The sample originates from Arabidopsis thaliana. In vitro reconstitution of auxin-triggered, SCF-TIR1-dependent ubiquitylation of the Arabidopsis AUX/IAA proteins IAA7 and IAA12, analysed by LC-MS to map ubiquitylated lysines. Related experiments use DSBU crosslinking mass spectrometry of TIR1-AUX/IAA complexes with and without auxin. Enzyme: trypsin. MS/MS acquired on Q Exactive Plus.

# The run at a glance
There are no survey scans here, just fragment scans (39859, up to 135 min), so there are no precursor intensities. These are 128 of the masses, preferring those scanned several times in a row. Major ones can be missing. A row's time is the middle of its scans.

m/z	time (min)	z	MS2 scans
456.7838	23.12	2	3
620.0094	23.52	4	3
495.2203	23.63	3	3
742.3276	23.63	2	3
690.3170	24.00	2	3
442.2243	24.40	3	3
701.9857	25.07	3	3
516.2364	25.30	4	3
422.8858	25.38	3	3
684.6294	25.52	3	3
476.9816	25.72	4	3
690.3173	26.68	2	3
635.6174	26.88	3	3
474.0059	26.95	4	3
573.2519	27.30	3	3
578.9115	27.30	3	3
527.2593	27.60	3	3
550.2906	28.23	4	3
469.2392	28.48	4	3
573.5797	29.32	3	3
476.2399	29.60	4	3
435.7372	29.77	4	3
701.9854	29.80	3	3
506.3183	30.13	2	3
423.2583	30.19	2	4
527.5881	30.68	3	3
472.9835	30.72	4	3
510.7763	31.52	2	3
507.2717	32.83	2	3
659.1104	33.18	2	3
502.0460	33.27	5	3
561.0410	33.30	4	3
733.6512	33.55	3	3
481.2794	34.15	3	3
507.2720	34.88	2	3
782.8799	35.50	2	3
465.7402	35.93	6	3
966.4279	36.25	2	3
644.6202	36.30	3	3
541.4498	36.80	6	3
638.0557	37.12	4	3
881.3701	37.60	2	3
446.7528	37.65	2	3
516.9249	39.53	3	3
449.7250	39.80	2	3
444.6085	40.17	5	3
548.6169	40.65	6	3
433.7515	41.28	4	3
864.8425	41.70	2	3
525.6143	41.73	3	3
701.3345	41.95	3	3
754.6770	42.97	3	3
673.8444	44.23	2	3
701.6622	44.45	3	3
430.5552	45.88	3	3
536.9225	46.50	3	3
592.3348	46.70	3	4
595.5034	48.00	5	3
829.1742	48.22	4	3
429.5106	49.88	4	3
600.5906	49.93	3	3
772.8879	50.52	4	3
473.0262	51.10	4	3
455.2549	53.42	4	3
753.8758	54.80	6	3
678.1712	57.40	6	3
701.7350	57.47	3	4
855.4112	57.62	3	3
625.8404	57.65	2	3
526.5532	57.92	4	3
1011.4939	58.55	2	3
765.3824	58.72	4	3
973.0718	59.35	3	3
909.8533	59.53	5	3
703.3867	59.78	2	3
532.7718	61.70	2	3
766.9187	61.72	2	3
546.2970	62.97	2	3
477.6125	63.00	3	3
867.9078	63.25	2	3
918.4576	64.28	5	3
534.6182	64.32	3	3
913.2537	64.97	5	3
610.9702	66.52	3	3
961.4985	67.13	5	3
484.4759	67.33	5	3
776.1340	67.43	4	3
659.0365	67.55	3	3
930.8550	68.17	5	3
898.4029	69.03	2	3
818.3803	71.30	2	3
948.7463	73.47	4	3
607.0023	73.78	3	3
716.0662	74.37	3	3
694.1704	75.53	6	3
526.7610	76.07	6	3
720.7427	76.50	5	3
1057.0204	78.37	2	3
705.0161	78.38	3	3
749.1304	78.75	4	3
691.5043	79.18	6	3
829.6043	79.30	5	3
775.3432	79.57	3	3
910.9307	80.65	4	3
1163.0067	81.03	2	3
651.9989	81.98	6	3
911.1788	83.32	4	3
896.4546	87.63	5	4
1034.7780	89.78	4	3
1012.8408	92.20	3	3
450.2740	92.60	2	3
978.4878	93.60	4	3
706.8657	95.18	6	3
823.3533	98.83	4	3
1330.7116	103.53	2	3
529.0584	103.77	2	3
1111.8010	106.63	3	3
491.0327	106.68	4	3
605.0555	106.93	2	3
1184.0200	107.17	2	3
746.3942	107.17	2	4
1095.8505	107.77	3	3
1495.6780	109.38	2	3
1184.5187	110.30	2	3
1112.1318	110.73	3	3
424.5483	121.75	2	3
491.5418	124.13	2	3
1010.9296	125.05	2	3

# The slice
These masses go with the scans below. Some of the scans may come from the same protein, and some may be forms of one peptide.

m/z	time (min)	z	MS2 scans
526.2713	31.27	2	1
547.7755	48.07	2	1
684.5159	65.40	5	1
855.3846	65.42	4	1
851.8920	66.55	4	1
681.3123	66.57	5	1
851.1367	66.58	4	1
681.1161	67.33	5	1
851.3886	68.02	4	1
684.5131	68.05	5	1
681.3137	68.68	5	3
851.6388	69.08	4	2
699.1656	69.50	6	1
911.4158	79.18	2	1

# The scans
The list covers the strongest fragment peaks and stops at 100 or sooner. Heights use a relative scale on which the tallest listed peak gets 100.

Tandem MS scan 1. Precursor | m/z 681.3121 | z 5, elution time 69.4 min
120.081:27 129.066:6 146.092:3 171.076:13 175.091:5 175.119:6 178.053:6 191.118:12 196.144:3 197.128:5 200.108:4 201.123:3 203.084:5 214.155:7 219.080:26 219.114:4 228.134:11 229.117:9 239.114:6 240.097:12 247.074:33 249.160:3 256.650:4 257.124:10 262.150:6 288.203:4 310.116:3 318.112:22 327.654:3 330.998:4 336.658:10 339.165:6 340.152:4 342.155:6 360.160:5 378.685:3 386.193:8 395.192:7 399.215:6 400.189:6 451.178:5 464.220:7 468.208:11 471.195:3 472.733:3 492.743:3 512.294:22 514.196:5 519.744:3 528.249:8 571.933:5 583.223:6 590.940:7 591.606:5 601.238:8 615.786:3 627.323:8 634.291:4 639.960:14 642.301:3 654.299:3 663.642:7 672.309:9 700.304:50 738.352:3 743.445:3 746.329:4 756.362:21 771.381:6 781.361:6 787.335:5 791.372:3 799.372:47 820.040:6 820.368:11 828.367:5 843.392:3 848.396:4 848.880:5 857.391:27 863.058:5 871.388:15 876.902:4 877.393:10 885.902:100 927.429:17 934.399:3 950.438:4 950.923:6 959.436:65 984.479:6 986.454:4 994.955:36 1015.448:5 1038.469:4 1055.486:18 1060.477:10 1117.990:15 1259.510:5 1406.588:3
Peptide candidates:
  GFHGDSVVQQIDMAFGNSN[Deamidated]RQEIDEDLHSR 45%
  GFHGDSVVQQIDMAFGN[Deamidated]SNRQEIDEDLHSR 45%
  GFHGDSVVQQIDMAFGNSNRQ[Deamidated]EIDEDLHSR 5%
Too few site-determining ions to place the modification firmly.
Annotation for the first candidate: y15++ 885.902; y16++ 959.436; b7 700.304; b8 799.372; y17++ 994.955; internal DM 247.074; imm(F) 120.081; y14++ 857.391; internal DM-CO 219.080; y4 512.294; internal DMA 318.112; y6 756.362; b10 1055.486; b9 927.429; y7 871.388; y19++ 1117.990; y16+++ 639.960; internal AF-CO 191.118; internal VQ 228.134; internal QQ 257.124; y18++ 1060.477; y15-NH3++ 877.393; a7 672.309; internal ID 229.117; y5 627.323; b6 601.238; b10++ 528.249; b9++ 464.220; y17+++ 663.642; y15+++ 590.940; y2 262.150; y16-NH3++ 950.923; b8++ 400.189; y1 175.119; b6-H2O 583.223; y8 984.479; b3 342.155; a8 771.381; b8-H2O 781.361; internal MA-CO 175.091; y14-NH3++ 848.880; internal MA 203.084; y14+++ 571.933; internal IDM 360.160; y15-H2O++ 876.902; y4++ 256.650; y16-H2O++ 950.438; b10-NH3 1038.469; y3++ 200.108; y14-H2O++ 848.396; internal AF 219.114; y13-H2O++ 791.372; internal ID-CO 201.123; b12++ 642.301; internal HGD 310.116; y8++ 492.743; y6++ 378.685; y6-H2O 738.352

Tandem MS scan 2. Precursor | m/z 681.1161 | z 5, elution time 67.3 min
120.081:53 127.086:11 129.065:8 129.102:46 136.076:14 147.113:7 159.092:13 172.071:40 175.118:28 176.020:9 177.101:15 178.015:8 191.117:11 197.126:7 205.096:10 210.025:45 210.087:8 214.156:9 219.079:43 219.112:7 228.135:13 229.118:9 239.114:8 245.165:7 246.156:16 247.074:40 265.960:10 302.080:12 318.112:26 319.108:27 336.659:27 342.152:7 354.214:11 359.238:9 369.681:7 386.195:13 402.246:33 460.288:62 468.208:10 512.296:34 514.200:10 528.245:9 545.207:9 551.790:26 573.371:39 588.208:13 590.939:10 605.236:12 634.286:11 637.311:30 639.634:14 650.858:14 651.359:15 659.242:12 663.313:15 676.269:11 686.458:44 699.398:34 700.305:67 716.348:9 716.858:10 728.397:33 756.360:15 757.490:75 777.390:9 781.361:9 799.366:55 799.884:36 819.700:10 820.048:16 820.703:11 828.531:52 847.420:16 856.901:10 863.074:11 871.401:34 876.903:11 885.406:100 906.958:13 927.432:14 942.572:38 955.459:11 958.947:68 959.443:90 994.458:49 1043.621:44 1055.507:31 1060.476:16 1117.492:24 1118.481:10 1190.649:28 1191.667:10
Peptide candidates:
  GFHGDSVVQQIDMAFGNSNRQEIDEDLHSR 99%
Annotation: y15++ 885.406; y16++ 13C 959.443; y16++ 958.947; b7 700.305; b8 799.366; imm(F) 120.081; y17++ 994.458; y13++ 799.884; y4 512.296; y7 871.401; b10 1055.507; y1 175.118; internal DMA 318.112; y19++ 1117.492; a2 177.101; y6 756.360; y17+++ 663.313; b9 927.432; y16+++ 639.634; y15-NH3++ 876.903; b5 514.200; b2 205.096; y14++ 856.901; b10++ 528.245; b8-H2O 781.361; y6-H2O++ 369.681; b3 342.152

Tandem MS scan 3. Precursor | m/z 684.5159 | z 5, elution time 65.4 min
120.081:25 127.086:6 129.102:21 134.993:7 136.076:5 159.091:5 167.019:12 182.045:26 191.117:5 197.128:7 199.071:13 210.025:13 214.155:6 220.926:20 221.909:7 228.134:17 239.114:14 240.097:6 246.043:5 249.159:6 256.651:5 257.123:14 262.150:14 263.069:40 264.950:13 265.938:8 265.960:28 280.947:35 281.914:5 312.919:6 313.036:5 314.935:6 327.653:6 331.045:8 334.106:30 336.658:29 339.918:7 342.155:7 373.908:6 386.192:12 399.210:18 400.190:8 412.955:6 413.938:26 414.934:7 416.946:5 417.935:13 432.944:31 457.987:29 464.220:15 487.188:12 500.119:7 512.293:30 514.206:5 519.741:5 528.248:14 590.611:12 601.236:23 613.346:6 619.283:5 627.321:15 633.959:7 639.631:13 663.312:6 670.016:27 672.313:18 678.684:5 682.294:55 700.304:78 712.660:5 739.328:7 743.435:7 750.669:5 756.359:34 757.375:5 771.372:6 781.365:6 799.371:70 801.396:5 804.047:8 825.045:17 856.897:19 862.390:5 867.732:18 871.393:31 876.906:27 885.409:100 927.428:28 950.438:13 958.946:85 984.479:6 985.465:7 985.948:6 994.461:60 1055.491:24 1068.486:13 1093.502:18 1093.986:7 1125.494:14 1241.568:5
Peptide candidates:
  GFHGDSVVQQIDM[Oxidation]AFGNSNRQEIDEDLHSR picked at isotope +1 99%
Annotation: y15++ 885.409; y16++ 958.946; b7 700.304; b8 799.371; y17++ 994.461; b7-H2O 682.294; internal DM[Oxidation] 263.069; y6 756.359; y7 871.393; y4 512.293; internal DM[Oxidation]A 334.106; b9 927.428; y15-NH3++ 876.906; imm(F) 120.081; b10 1055.491; b6 601.236; y14++ 856.897; a7 672.313; y19-CH4SO++ 1093.502; y3 399.210; internal VQ 228.134; b9++ 464.220; y5 627.321; internal QQ 257.123; b10++ 528.248; y2 262.150; y19++ 1125.494; y16+++ 639.631; y16-NH3++ 950.438; y15+++ 590.611; b8++ 400.190; b3 342.155; y17-H2O++ 985.465; y6-NH3 739.328; y8 984.479; y17-NH3++ 985.948; y17+++ 663.312; b8-H2O 781.365; b10-NH3++ 519.741; y4++ 256.651; y10 1241.568; y19+++ 750.669; b5 514.206

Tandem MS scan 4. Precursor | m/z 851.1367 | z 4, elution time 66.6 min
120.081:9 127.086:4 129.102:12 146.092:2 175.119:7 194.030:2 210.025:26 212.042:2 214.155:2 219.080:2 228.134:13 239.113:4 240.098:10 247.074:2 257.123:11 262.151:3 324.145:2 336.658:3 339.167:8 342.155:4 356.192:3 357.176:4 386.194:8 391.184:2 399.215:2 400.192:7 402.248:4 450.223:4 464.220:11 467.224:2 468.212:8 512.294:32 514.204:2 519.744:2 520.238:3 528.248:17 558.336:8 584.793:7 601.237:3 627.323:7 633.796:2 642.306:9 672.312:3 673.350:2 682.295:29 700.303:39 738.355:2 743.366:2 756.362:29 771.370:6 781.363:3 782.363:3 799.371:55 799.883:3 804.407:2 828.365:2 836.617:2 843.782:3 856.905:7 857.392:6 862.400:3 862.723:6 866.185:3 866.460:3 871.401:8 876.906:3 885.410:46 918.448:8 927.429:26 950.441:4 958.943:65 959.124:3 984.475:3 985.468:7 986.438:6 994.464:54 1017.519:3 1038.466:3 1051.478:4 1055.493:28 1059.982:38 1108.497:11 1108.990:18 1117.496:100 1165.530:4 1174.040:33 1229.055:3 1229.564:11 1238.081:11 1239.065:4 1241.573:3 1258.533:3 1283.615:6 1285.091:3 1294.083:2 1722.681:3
Same neutral mass as scan 2, at another charge. Recurring here: scan 2's y6, y7, y13++, y14++, y15++, y16++, y17++ and y19++.
Peptide candidates:
  GFHGDSVVQQIDMAFGNSNRQEIDEDLHSR 90%
Annotation: y19++ 1117.496; y16++ 958.943; b8 799.371; y17++ 994.464; y15++ 885.410; b7 700.303; y18++ 1059.982; y20++ 1174.040; y4 512.294; y6 756.362; b7-H2O 682.295; b10 1055.493; b9 927.429; y19-NH3++ 1108.990; b10++ 528.248; internal VQ 228.134; y21++ 1238.081; internal QQ 257.123; b9++ 464.220; y21-NH3++ 1229.564; y19-H2O++ 1108.497; b12++ 642.306; imm(F) 120.081; y7 871.401; y17-H2O++ 985.468; y14++ 856.905; y1 175.119; b11++ 584.793; b8++ 400.192; y5 627.323; b12 1283.615; b3 342.155; y16-NH3++ 950.441; y20-NH3++ 1165.530; internal QID 357.176; y18-NH3++ 1051.478; y21-H2O++ 1229.055; b6 601.237; y2 262.151; y13++ 799.883; b10-NH3 1038.466; internal VQQ 356.192; a7 672.312; y8 984.475; y15-NH3++ 876.906; b8-H2O 781.363; y10 1241.573; y6-H2O 738.355; y3 399.215; b5 514.204; b8-H2O++ 391.184; b12-NH3++ 633.796; internal DM 247.074; b10-NH3++ 519.744; internal DM-CO 219.080; b3-H2O 324.145

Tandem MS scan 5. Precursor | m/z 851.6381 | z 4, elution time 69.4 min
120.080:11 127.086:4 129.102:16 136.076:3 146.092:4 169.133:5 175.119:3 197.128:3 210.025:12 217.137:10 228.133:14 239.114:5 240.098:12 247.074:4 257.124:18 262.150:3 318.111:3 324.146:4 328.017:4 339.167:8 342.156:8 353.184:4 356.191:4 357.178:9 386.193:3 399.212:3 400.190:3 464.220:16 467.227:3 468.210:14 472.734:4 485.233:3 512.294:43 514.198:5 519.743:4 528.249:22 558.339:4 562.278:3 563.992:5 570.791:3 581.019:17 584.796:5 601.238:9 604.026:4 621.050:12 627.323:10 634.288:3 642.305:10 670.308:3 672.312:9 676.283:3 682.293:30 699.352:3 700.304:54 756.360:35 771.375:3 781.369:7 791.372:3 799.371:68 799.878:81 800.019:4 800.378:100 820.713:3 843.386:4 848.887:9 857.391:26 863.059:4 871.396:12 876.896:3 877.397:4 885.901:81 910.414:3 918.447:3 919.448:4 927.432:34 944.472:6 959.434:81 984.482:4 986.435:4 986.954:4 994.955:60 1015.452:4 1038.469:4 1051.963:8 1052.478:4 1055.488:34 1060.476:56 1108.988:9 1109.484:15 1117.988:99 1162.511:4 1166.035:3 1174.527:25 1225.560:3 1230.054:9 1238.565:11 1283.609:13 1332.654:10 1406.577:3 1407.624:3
Peptide candidates:
  GFHGDSVVQQIDMAFGN[Deamidated]SNRQEIDEDLHSR picked at isotope +1 90%
Annotation: y13++ 13C 800.378; y19++ 1117.988; y13++ 799.878; y16++ 959.434; y15++ 885.901; b8 799.371; y17++ 994.955; y18++ 1060.476; b7 700.304; y4 512.294; y6 756.360; b10 1055.488; b9 927.432; b7-H2O 682.293; y14++ 857.391; y20++ 1174.527; b10++ 528.249; internal QQ 257.124; b9++ 464.220; y19-NH3++ 1109.484; internal VQ 228.133; b12 1283.609; y7 871.396; y21++ 1238.565; imm(F) 120.080; b12++ 642.305; y5 627.323; y19-H2O++ 1108.988; internal QID 357.178; y14-NH3++ 848.887; a7 672.312; y21-NH3++ 1230.054; b6 601.238; y18-NH3++ 1051.963; b3 342.156; b8-H2O 781.369; b5 514.198; b11++ 584.796; b10-NH3++ 519.743; y15-NH3++ 877.397; b3-H2O 324.146; b10-NH3 1038.469; internal VQQ 356.191; y8 984.482; internal DM 247.074; y17-NH3++ 986.435; b8++ 400.190; y20-NH3++ 1166.035; a8 771.375; y13-NH3++ 791.372; y15-H2O++ 876.896; y3 399.212; internal QQID 485.233; y1 175.119; internal DMA 318.111; y2 262.150; b9-NH3 910.414; y11++ 699.352

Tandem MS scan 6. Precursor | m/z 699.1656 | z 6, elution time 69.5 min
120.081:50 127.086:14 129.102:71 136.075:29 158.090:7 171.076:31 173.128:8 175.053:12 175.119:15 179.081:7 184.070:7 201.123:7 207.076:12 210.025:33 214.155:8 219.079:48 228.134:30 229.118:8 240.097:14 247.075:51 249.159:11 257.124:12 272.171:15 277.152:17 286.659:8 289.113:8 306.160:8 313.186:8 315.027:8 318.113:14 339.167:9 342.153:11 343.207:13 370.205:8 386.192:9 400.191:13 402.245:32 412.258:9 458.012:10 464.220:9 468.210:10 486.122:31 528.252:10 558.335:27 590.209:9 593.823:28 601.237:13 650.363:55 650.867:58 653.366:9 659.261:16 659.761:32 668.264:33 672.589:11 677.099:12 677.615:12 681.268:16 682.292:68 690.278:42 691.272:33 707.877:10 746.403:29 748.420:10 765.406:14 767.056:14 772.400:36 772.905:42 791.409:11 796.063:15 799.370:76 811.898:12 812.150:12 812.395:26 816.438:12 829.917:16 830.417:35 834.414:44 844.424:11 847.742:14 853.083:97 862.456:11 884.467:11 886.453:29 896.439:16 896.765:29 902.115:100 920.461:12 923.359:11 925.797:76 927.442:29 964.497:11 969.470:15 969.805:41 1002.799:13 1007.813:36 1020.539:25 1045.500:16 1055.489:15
Peptide candidates:
  GFHGDSVVQQIDMAFGN[Deamidated]SNRQEIDEDLHSRQLAVYGR 35%
  GFHGDSVVQQIDMAFGNSN[Deamidated]RQEIDEDLHSRQLAVYGR 35%
  GFHGDSVVQQIDMAFGNSNRQ[Deamidated]EIDEDLHSRQLAVYGR 10%
  GFHGDSVVQQIDMAFGNSNRQEIDEDLHSRQLAVYGR picked at isotope +1 5%
The extra dalton could be deamidation or an isotope peak.
Annotation for the first candidate: b8 799.370; b7-H2O 682.292; y11++ 13C 650.867; y11++ 650.363; imm(F) 120.081; y21+++ 834.414; y13++ 13C 772.905; y25+++ 969.805; y13++ 772.400; b9 927.442; imm(Y) 136.075; y15++ 886.453; y10++ 593.823; y14++ 829.917; y1 175.119; y20+++ 796.063; b10 1055.489; y19+++ 767.056; internal DMA 318.113; b8++ 400.191; b6 601.237; b3 342.153; b10++ 528.252; y12++ 707.877; b9++ 464.220; internal QLAV 412.258; internal QLA 313.186; internal QQI 370.205; y1-NH3 158.090

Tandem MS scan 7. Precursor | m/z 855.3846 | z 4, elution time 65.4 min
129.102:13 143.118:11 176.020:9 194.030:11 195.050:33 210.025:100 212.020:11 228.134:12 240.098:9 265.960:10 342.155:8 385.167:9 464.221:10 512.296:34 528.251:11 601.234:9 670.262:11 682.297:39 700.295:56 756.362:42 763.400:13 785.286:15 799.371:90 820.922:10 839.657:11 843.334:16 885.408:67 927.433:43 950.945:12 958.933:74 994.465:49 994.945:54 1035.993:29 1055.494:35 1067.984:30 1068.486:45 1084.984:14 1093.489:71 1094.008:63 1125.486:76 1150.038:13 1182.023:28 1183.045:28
Peptide candidates:
  GFHGDSVVQQIDM[Oxidation]AFGNSNRQEIDEDLHSR picked at isotope +1 75%
  GFHGDSVVQQ[Deamidated]IDM[Oxidation]AFGNSNRQEIDEDLHSR 15%
The extra dalton could be deamidation or an isotope peak.
Annotation for the first candidate: b8 799.371; y19++ 1125.486; y16++ 958.933; y19-CH4SO++ 1093.489; y15++ 885.408; b7 700.295; y17++ 994.465; y18++ 13C 1068.486; b9 927.433; y6 756.362; b7-H2O 682.297; b10 1055.494; y4 512.296; y18++ 1067.984; y20++ 1182.023; y20-CH4SO++ 1150.038; internal VQ 228.134; b10++ 528.251; b9++ 464.221; b6 601.234; b3 342.155

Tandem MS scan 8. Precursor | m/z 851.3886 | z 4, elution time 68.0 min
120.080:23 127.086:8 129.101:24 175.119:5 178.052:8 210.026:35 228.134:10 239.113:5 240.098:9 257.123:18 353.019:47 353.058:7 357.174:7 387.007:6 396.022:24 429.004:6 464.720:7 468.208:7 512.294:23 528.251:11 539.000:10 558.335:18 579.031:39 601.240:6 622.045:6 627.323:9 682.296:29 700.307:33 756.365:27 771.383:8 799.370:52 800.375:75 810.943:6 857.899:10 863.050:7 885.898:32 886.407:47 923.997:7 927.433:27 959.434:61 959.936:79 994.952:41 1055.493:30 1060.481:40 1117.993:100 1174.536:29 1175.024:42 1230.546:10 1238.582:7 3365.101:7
Compared with scan 2, the neutral mass is about 0.98 Da heavier. Recurring here: that scan's b7, b8, b9, b10, b10++, y1, y4 and y6. Shifted by that mass, divided by the ion's charge: that scan's y13++ to 800.375, y15++ to 885.898, y16++ to 959.434, y17++ to 994.952, y19++ to 1117.993.
Peptide candidates:
  GFHGDSVVQQIDMAFGNSN[Deamidated]RQEIDEDLHSR 80%
  GFHGDSVVQQIDMAFGNSNRQ[Deamidated]EIDEDLHSR 10%
Too few site-determining ions to place the modification firmly.
Annotation for the first candidate: y19++ 1117.993; y16++ 13C 959.936; y13++ 800.375; y16++ 959.434; b8 799.370; y17++ 994.952; y18++ 1060.481; b7 700.307; y15++ 885.898; b10 1055.493; b7-H2O 682.296; y20++ 1174.536; y6 756.365; b9 927.433; y4 512.294; imm(F) 120.080; internal QQ 257.123; b10++ 528.251; internal VQ 228.134; y5 627.323; a8 771.383; b6 601.240; y1 175.119

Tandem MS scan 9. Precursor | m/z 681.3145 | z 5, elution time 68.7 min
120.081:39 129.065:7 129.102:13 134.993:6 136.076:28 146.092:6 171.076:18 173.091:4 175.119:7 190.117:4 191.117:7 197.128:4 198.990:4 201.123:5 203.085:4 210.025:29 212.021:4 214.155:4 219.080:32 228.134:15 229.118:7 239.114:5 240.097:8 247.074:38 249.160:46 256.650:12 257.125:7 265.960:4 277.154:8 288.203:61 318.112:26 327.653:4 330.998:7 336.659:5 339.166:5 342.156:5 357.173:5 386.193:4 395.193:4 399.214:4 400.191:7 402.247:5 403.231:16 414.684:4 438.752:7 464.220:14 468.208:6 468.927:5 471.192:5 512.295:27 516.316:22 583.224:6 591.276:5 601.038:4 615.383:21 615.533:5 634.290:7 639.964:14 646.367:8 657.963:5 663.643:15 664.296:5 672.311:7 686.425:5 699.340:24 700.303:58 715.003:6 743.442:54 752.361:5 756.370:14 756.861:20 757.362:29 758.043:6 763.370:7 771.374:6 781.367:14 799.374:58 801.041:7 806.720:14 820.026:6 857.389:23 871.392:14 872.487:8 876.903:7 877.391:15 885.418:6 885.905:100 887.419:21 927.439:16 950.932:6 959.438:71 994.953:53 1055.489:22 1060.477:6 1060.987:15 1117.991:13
Compared with scan 2, the neutral mass is about 0.99 Da heavier. Shared peaks include scan 2's b7, b8, b9, b10, y1, y4, y6 and y7. Shifted by that mass, divided by the ion's charge: that scan's y14++ to 857.389, y15++ to 885.905, y16++ to 959.438, y16+++ to 639.964, y17++ to 994.953.
Peptide candidates:
  GFHGDSVVQQIDMAFGNSN[Deamidated]RQEIDEDLHSR 85%
  GFHGDSVVQQIDMAFGN[Deamidated]SNRQEIDEDLHSR 10%
Too few site-determining ions to place the modification firmly.
Annotation for the first candidate: y15++ 885.905; y16++ 959.438; b7 700.303; b8 799.374; y17++ 994.953; imm(F) 120.081; internal DM 247.074; internal DM-CO 219.080; y12++ 13C 757.362; y4 512.295; internal DMA 318.112; y11++ 699.340; y14++ 857.389; b10 1055.489; y12++ 756.861; b9 927.439; y17+++ 663.643; y15-NH3++ 877.391; y18++ 13C 1060.987; internal VQ 228.134; y16+++ 639.964; y7 871.392; b9++ 464.220; y6 756.370; b8-H2O 781.367; y19++ 1117.991; y4++ 256.650; b8++ 400.191; y1 175.119; a7 672.311; internal ID 229.118; y15-H2O++ 876.903; internal QQ 257.125; b6-H2O 583.224; a8 771.374; y16-NH3++ 950.932; y18++ 1060.477; b3 342.156; internal ID-CO 201.123; y3 399.214; internal MA 203.085

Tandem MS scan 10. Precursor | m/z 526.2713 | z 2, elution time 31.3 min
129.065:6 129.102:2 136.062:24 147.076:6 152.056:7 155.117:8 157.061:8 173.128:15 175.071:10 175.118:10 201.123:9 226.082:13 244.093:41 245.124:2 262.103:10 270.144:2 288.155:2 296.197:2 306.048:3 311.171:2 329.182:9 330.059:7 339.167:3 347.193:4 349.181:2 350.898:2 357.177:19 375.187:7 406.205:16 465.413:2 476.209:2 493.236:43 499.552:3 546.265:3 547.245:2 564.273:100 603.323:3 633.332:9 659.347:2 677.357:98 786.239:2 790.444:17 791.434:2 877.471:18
Peptide candidates:
  SSSILASGSSR 99%
Annotation: y6 564.273; y7 677.357; y5 493.236; b3-H2O 244.093; b4-H2O 357.177; y9 877.471; y8 790.444; y4 406.205; internal SI-CO 173.128; b3 262.103; b2 175.071; y1 175.118; internal LASG 329.182; internal SI 201.123; b2-H2O 157.061; b4 375.187; a2 147.076; a4 347.193; y6-H2O 546.265; internal SSI-H2O 270.144; y6-NH3 547.245; y3 349.181; y2-NH3 245.124; y5-NH3 476.209; y7-H2O 659.347; internal SSI 288.155

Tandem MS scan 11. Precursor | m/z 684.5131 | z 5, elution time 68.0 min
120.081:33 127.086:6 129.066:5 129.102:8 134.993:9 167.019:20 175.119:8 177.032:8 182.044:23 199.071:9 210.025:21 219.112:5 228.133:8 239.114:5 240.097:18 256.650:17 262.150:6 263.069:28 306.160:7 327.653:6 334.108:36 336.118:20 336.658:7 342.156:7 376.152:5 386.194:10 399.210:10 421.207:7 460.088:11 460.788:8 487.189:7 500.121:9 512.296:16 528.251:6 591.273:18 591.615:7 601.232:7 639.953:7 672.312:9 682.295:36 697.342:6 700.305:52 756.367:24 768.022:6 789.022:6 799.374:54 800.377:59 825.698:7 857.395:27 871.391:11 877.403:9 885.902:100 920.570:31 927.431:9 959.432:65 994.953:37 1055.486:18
Relative to scan 9, the neutral mass is about 15.99 Da heavier. Recurring here: that scan's y4++, y6, y7, y14++, y15++, y16++, y16+++ and y17++.
Peptide candidates:
  GFHGDSVVQQIDM[Oxidation]AFGNSN[Deamidated]RQEIDEDLHSR 75%
  GFHGDSVVQQIDM[Oxidation]AFGN[Deamidated]SNRQEIDEDLHSR 10%
  GFHGDSVVQQIDM[Oxidation]AFGNSNRQ[Deamidated]EIDEDLHSR 10%
Too few site-determining ions to place the modification firmly.
Annotation for the first candidate: y15++ 885.902; y16++ 959.432; y13++ 800.377; b8 799.374; b7 700.305; y17++ 994.953; internal DM[Oxidation]A 334.108; b7-H2O 682.295; imm(F) 120.081; internal DM[Oxidation] 263.069; y14++ 857.395; y6 756.367; b10 1055.486; y4++ 256.650; y4 512.296; y7 871.391; y3 399.210; y15-NH3++ 877.403; a7 672.312; b9 927.431; y1 175.119; internal VQ 228.133; b3 342.156; b6 601.232; y16+++ 639.953; b10++ 528.251; y2 262.150; internal AF 219.112; internal IDM[Oxidation] 376.152

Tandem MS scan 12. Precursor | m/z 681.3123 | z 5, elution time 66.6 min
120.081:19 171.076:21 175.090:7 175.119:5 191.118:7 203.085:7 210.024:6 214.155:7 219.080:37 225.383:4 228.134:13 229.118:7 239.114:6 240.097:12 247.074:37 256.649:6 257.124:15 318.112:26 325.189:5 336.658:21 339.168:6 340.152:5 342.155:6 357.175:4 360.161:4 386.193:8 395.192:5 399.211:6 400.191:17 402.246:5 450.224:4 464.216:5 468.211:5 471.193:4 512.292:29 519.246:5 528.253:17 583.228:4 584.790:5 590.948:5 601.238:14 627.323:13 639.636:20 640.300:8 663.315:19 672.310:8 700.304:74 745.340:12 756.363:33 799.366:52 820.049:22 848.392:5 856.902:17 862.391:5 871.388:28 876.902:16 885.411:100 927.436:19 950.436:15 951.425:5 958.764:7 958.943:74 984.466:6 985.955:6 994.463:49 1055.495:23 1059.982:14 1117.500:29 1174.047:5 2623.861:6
Peptide candidates:
  GFHGDSVVQQIDMAFGNSNRQEIDEDLHSR picked at isotope +1 90%
Annotation: y15++ 885.411; b7 700.304; y16++ 958.943; b8 799.366; y17++ 994.463; internal DM-CO 219.080; internal DM 247.074; y6 756.363; y19++ 1117.500; y4 512.292; y7 871.388; internal DMA 318.112; b10 1055.495; y16+++ 639.636; y17+++ 663.315; imm(F) 120.081; b9 927.436; b10++ 528.253; b8++ 400.191; y14++ 856.902; y15-NH3++ 876.902; internal QQ 257.124; y16-NH3++ 950.436; b6 601.238; y18++ 1059.982; internal VQ 228.134; y5 627.323; y19+++ 745.340; a7 672.310; y28^5 640.300; internal ID 229.118; internal MA 203.085; internal MA-CO 175.090; y3 399.211; b3 342.155; y4++ 256.649; y17-NH3++ 985.955; y8 984.466; y1 175.119; b11++ 584.790; b10-H2O++ 519.246; y14-NH3++ 848.392; b9++ 464.216; y20++ 1174.047; b6-H2O 583.228; internal IDM 360.161; internal QID 357.175

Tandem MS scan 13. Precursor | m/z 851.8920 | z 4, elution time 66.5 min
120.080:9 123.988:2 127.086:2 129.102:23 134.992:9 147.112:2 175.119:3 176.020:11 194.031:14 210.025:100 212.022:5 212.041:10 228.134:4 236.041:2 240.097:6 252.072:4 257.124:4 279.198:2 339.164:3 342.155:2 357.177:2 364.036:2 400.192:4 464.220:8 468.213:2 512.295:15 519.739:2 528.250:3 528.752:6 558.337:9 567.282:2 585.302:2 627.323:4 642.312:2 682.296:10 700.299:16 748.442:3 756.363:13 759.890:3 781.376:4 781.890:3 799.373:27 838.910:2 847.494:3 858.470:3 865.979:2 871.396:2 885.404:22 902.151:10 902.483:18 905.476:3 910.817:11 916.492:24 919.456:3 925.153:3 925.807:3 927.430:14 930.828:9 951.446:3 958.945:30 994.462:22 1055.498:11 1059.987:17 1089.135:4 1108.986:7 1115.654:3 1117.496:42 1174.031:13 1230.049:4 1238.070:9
Peptide candidates:
  GFHGDSVVQQIDMAFGNSNRQEIDEDLHSR picked at isotope +3 99%
Annotation: y19++ 1117.496; y16++ 958.945; b8 799.373; y17++ 994.462; y15++ 885.404; y18++ 1059.987; b7 700.299; y4 512.295; b9 927.430; y6 756.363; y20++ 1174.031; b10 1055.498; b7-H2O 682.296; y21++ 1238.070; imm(F) 120.080; b9++ 464.220; y19-NH3++ 1108.986; b10++ 13C 528.752; internal QQ 257.124; y5 627.323; internal VQ 228.134; b8++ 400.192; b8-H2O 781.376; b10++ 528.250; y1 175.119; y7 871.396; internal QID 357.177; b3 342.155; b12++ 642.312; b10-NH3++ 519.739

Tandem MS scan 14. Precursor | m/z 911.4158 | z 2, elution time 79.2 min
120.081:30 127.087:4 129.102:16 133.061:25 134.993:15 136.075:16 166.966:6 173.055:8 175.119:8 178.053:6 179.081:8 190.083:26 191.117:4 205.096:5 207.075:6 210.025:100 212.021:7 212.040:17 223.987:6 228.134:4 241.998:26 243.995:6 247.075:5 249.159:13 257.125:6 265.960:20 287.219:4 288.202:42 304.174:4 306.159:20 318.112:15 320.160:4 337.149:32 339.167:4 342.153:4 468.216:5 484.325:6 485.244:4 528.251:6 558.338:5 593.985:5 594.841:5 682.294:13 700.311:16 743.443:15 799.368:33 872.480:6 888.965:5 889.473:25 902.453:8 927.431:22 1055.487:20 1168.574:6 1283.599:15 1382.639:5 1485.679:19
Against scan 4, this peptide measures about 1579.70 Da lighter. The peaks in common include that scan's b3, b7, b8, b9, b10, b10++ and b12.
Peptide candidates:
  GFHGDSVVQQIDMAFGN 99%
Annotation: b8 799.368; y3 337.149; imm(F) 120.081; y2 190.083; y1 133.061; b9 927.431; b10 1055.487; b14 1485.679; b7 700.311; internal DMA 318.112; b12 1283.599; b7-H2O 682.294; y2-NH3 173.055; b10++ 528.251; b11 1168.574; b2 205.096; b3 342.153

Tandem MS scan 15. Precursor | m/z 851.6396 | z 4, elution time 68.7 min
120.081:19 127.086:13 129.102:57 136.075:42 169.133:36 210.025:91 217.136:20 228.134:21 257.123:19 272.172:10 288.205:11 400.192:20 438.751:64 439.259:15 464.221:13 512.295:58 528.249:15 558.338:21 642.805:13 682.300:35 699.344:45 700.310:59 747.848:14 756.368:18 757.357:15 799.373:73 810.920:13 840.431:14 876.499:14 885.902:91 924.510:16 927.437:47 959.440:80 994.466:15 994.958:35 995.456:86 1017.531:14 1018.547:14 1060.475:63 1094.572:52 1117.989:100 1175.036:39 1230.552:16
Peptide candidates:
  GFHGDSVVQQIDMAFGN[Deamidated]SNRQEIDEDLHSR picked at isotope +1 90%
Annotation: y19++ 1117.989; y15++ 885.902; y17++ 13C 995.456; y16++ 959.440; b8 799.373; y18++ 1060.475; b7 700.310; y4 512.295; b9 927.437; y11++ 699.344; b7-H2O 682.300; y17++ 994.958; internal VQ 228.134; b8++ 400.192; internal QQ 257.123; imm(F) 120.081; y6 756.368; b10++ 528.249; y12-NH3++ 747.848; b9++ 464.221

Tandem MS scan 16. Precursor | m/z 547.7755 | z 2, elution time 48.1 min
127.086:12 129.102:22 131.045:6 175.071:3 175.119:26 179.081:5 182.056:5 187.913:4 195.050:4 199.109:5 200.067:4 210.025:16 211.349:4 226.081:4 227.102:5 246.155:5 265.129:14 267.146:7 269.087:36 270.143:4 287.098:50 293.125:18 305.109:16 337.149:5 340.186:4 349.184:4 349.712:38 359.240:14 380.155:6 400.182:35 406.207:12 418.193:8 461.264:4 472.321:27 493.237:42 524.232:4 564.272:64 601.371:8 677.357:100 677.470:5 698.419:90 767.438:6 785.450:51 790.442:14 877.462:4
Against scan 10, this peptide measures about 43.01 Da heavier. The peaks in common include that scan's y1, y3, y4, y5, y6, y7 and y8. Shifted by that mass: that scan's b3 to 305.109, b4 to 418.193.
Peptide candidates:
  [Carbamyl]-SSSILASGSSR 90%
Annotation: y7 677.357; y6 564.272; b3-H2O 287.098; y5 493.237; b4-H2O 400.182; y1 175.119; b3 305.109; y8 790.442; y4 406.207; b4 418.193; b1 131.045; b2-H2O 200.067; y3 349.184; internal SS 175.071

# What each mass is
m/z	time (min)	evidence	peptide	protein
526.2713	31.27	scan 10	SSSILASGSSR	UBA1
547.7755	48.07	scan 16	[Carbamyl]-SSSILASGSSR	UBA1
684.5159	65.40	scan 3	GFHGDSVVQQIDM[Oxidation]AFGNSNRQEIDEDLHSR picked at isotope +1	UBA1
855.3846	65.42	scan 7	GFHGDSVVQQIDM[Oxidation]AFGNSNRQEIDEDLHSR picked at isotope +1 (uncertain)	UBA1
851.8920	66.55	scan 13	GFHGDSVVQQIDMAFGNSNRQEIDEDLHSR picked at isotope +3	UBA1
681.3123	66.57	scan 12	GFHGDSVVQQIDMAFGNSNRQEIDEDLHSR picked at isotope +1	UBA1
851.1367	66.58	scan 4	GFHGDSVVQQIDMAFGNSNRQEIDEDLHSR	UBA1
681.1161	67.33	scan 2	GFHGDSVVQQIDMAFGNSNRQEIDEDLHSR	UBA1
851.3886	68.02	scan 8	GFHGDSVVQQIDMAFGNSN[Deamidated]RQEIDEDLHSR (site uncertain)	UBA1
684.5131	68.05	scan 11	GFHGDSVVQQIDM[Oxidation]AFGNSN[Deamidated]RQEIDEDLHSR (site uncertain)	UBA1
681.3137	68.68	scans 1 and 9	GFHGDSVVQQIDMAFGNSN[Deamidated]RQEIDEDLHSR (site uncertain)	UBA1
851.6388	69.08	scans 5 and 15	GFHGDSVVQQIDMAFGN[Deamidated]SNRQEIDEDLHSR picked at isotope +1	UBA1
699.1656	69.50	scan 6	GFHGDSVVQQIDMAFGN[Deamidated]SNRQEIDEDLHSRQLAVYGR (uncertain)	UBA1
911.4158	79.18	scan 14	GFHGDSVVQQIDMAFGN	UBA1

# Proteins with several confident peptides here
- Scans 1, 2, 3, 4, 5, 6, 7, 8, 9, 10, 11, 12, 13, 14, 15 and 16: 4 peptides of Ubiquitin-activating enzyme E1 1 (UBA1, P93028). These scans cover residues 40-87 of its 1080 residues.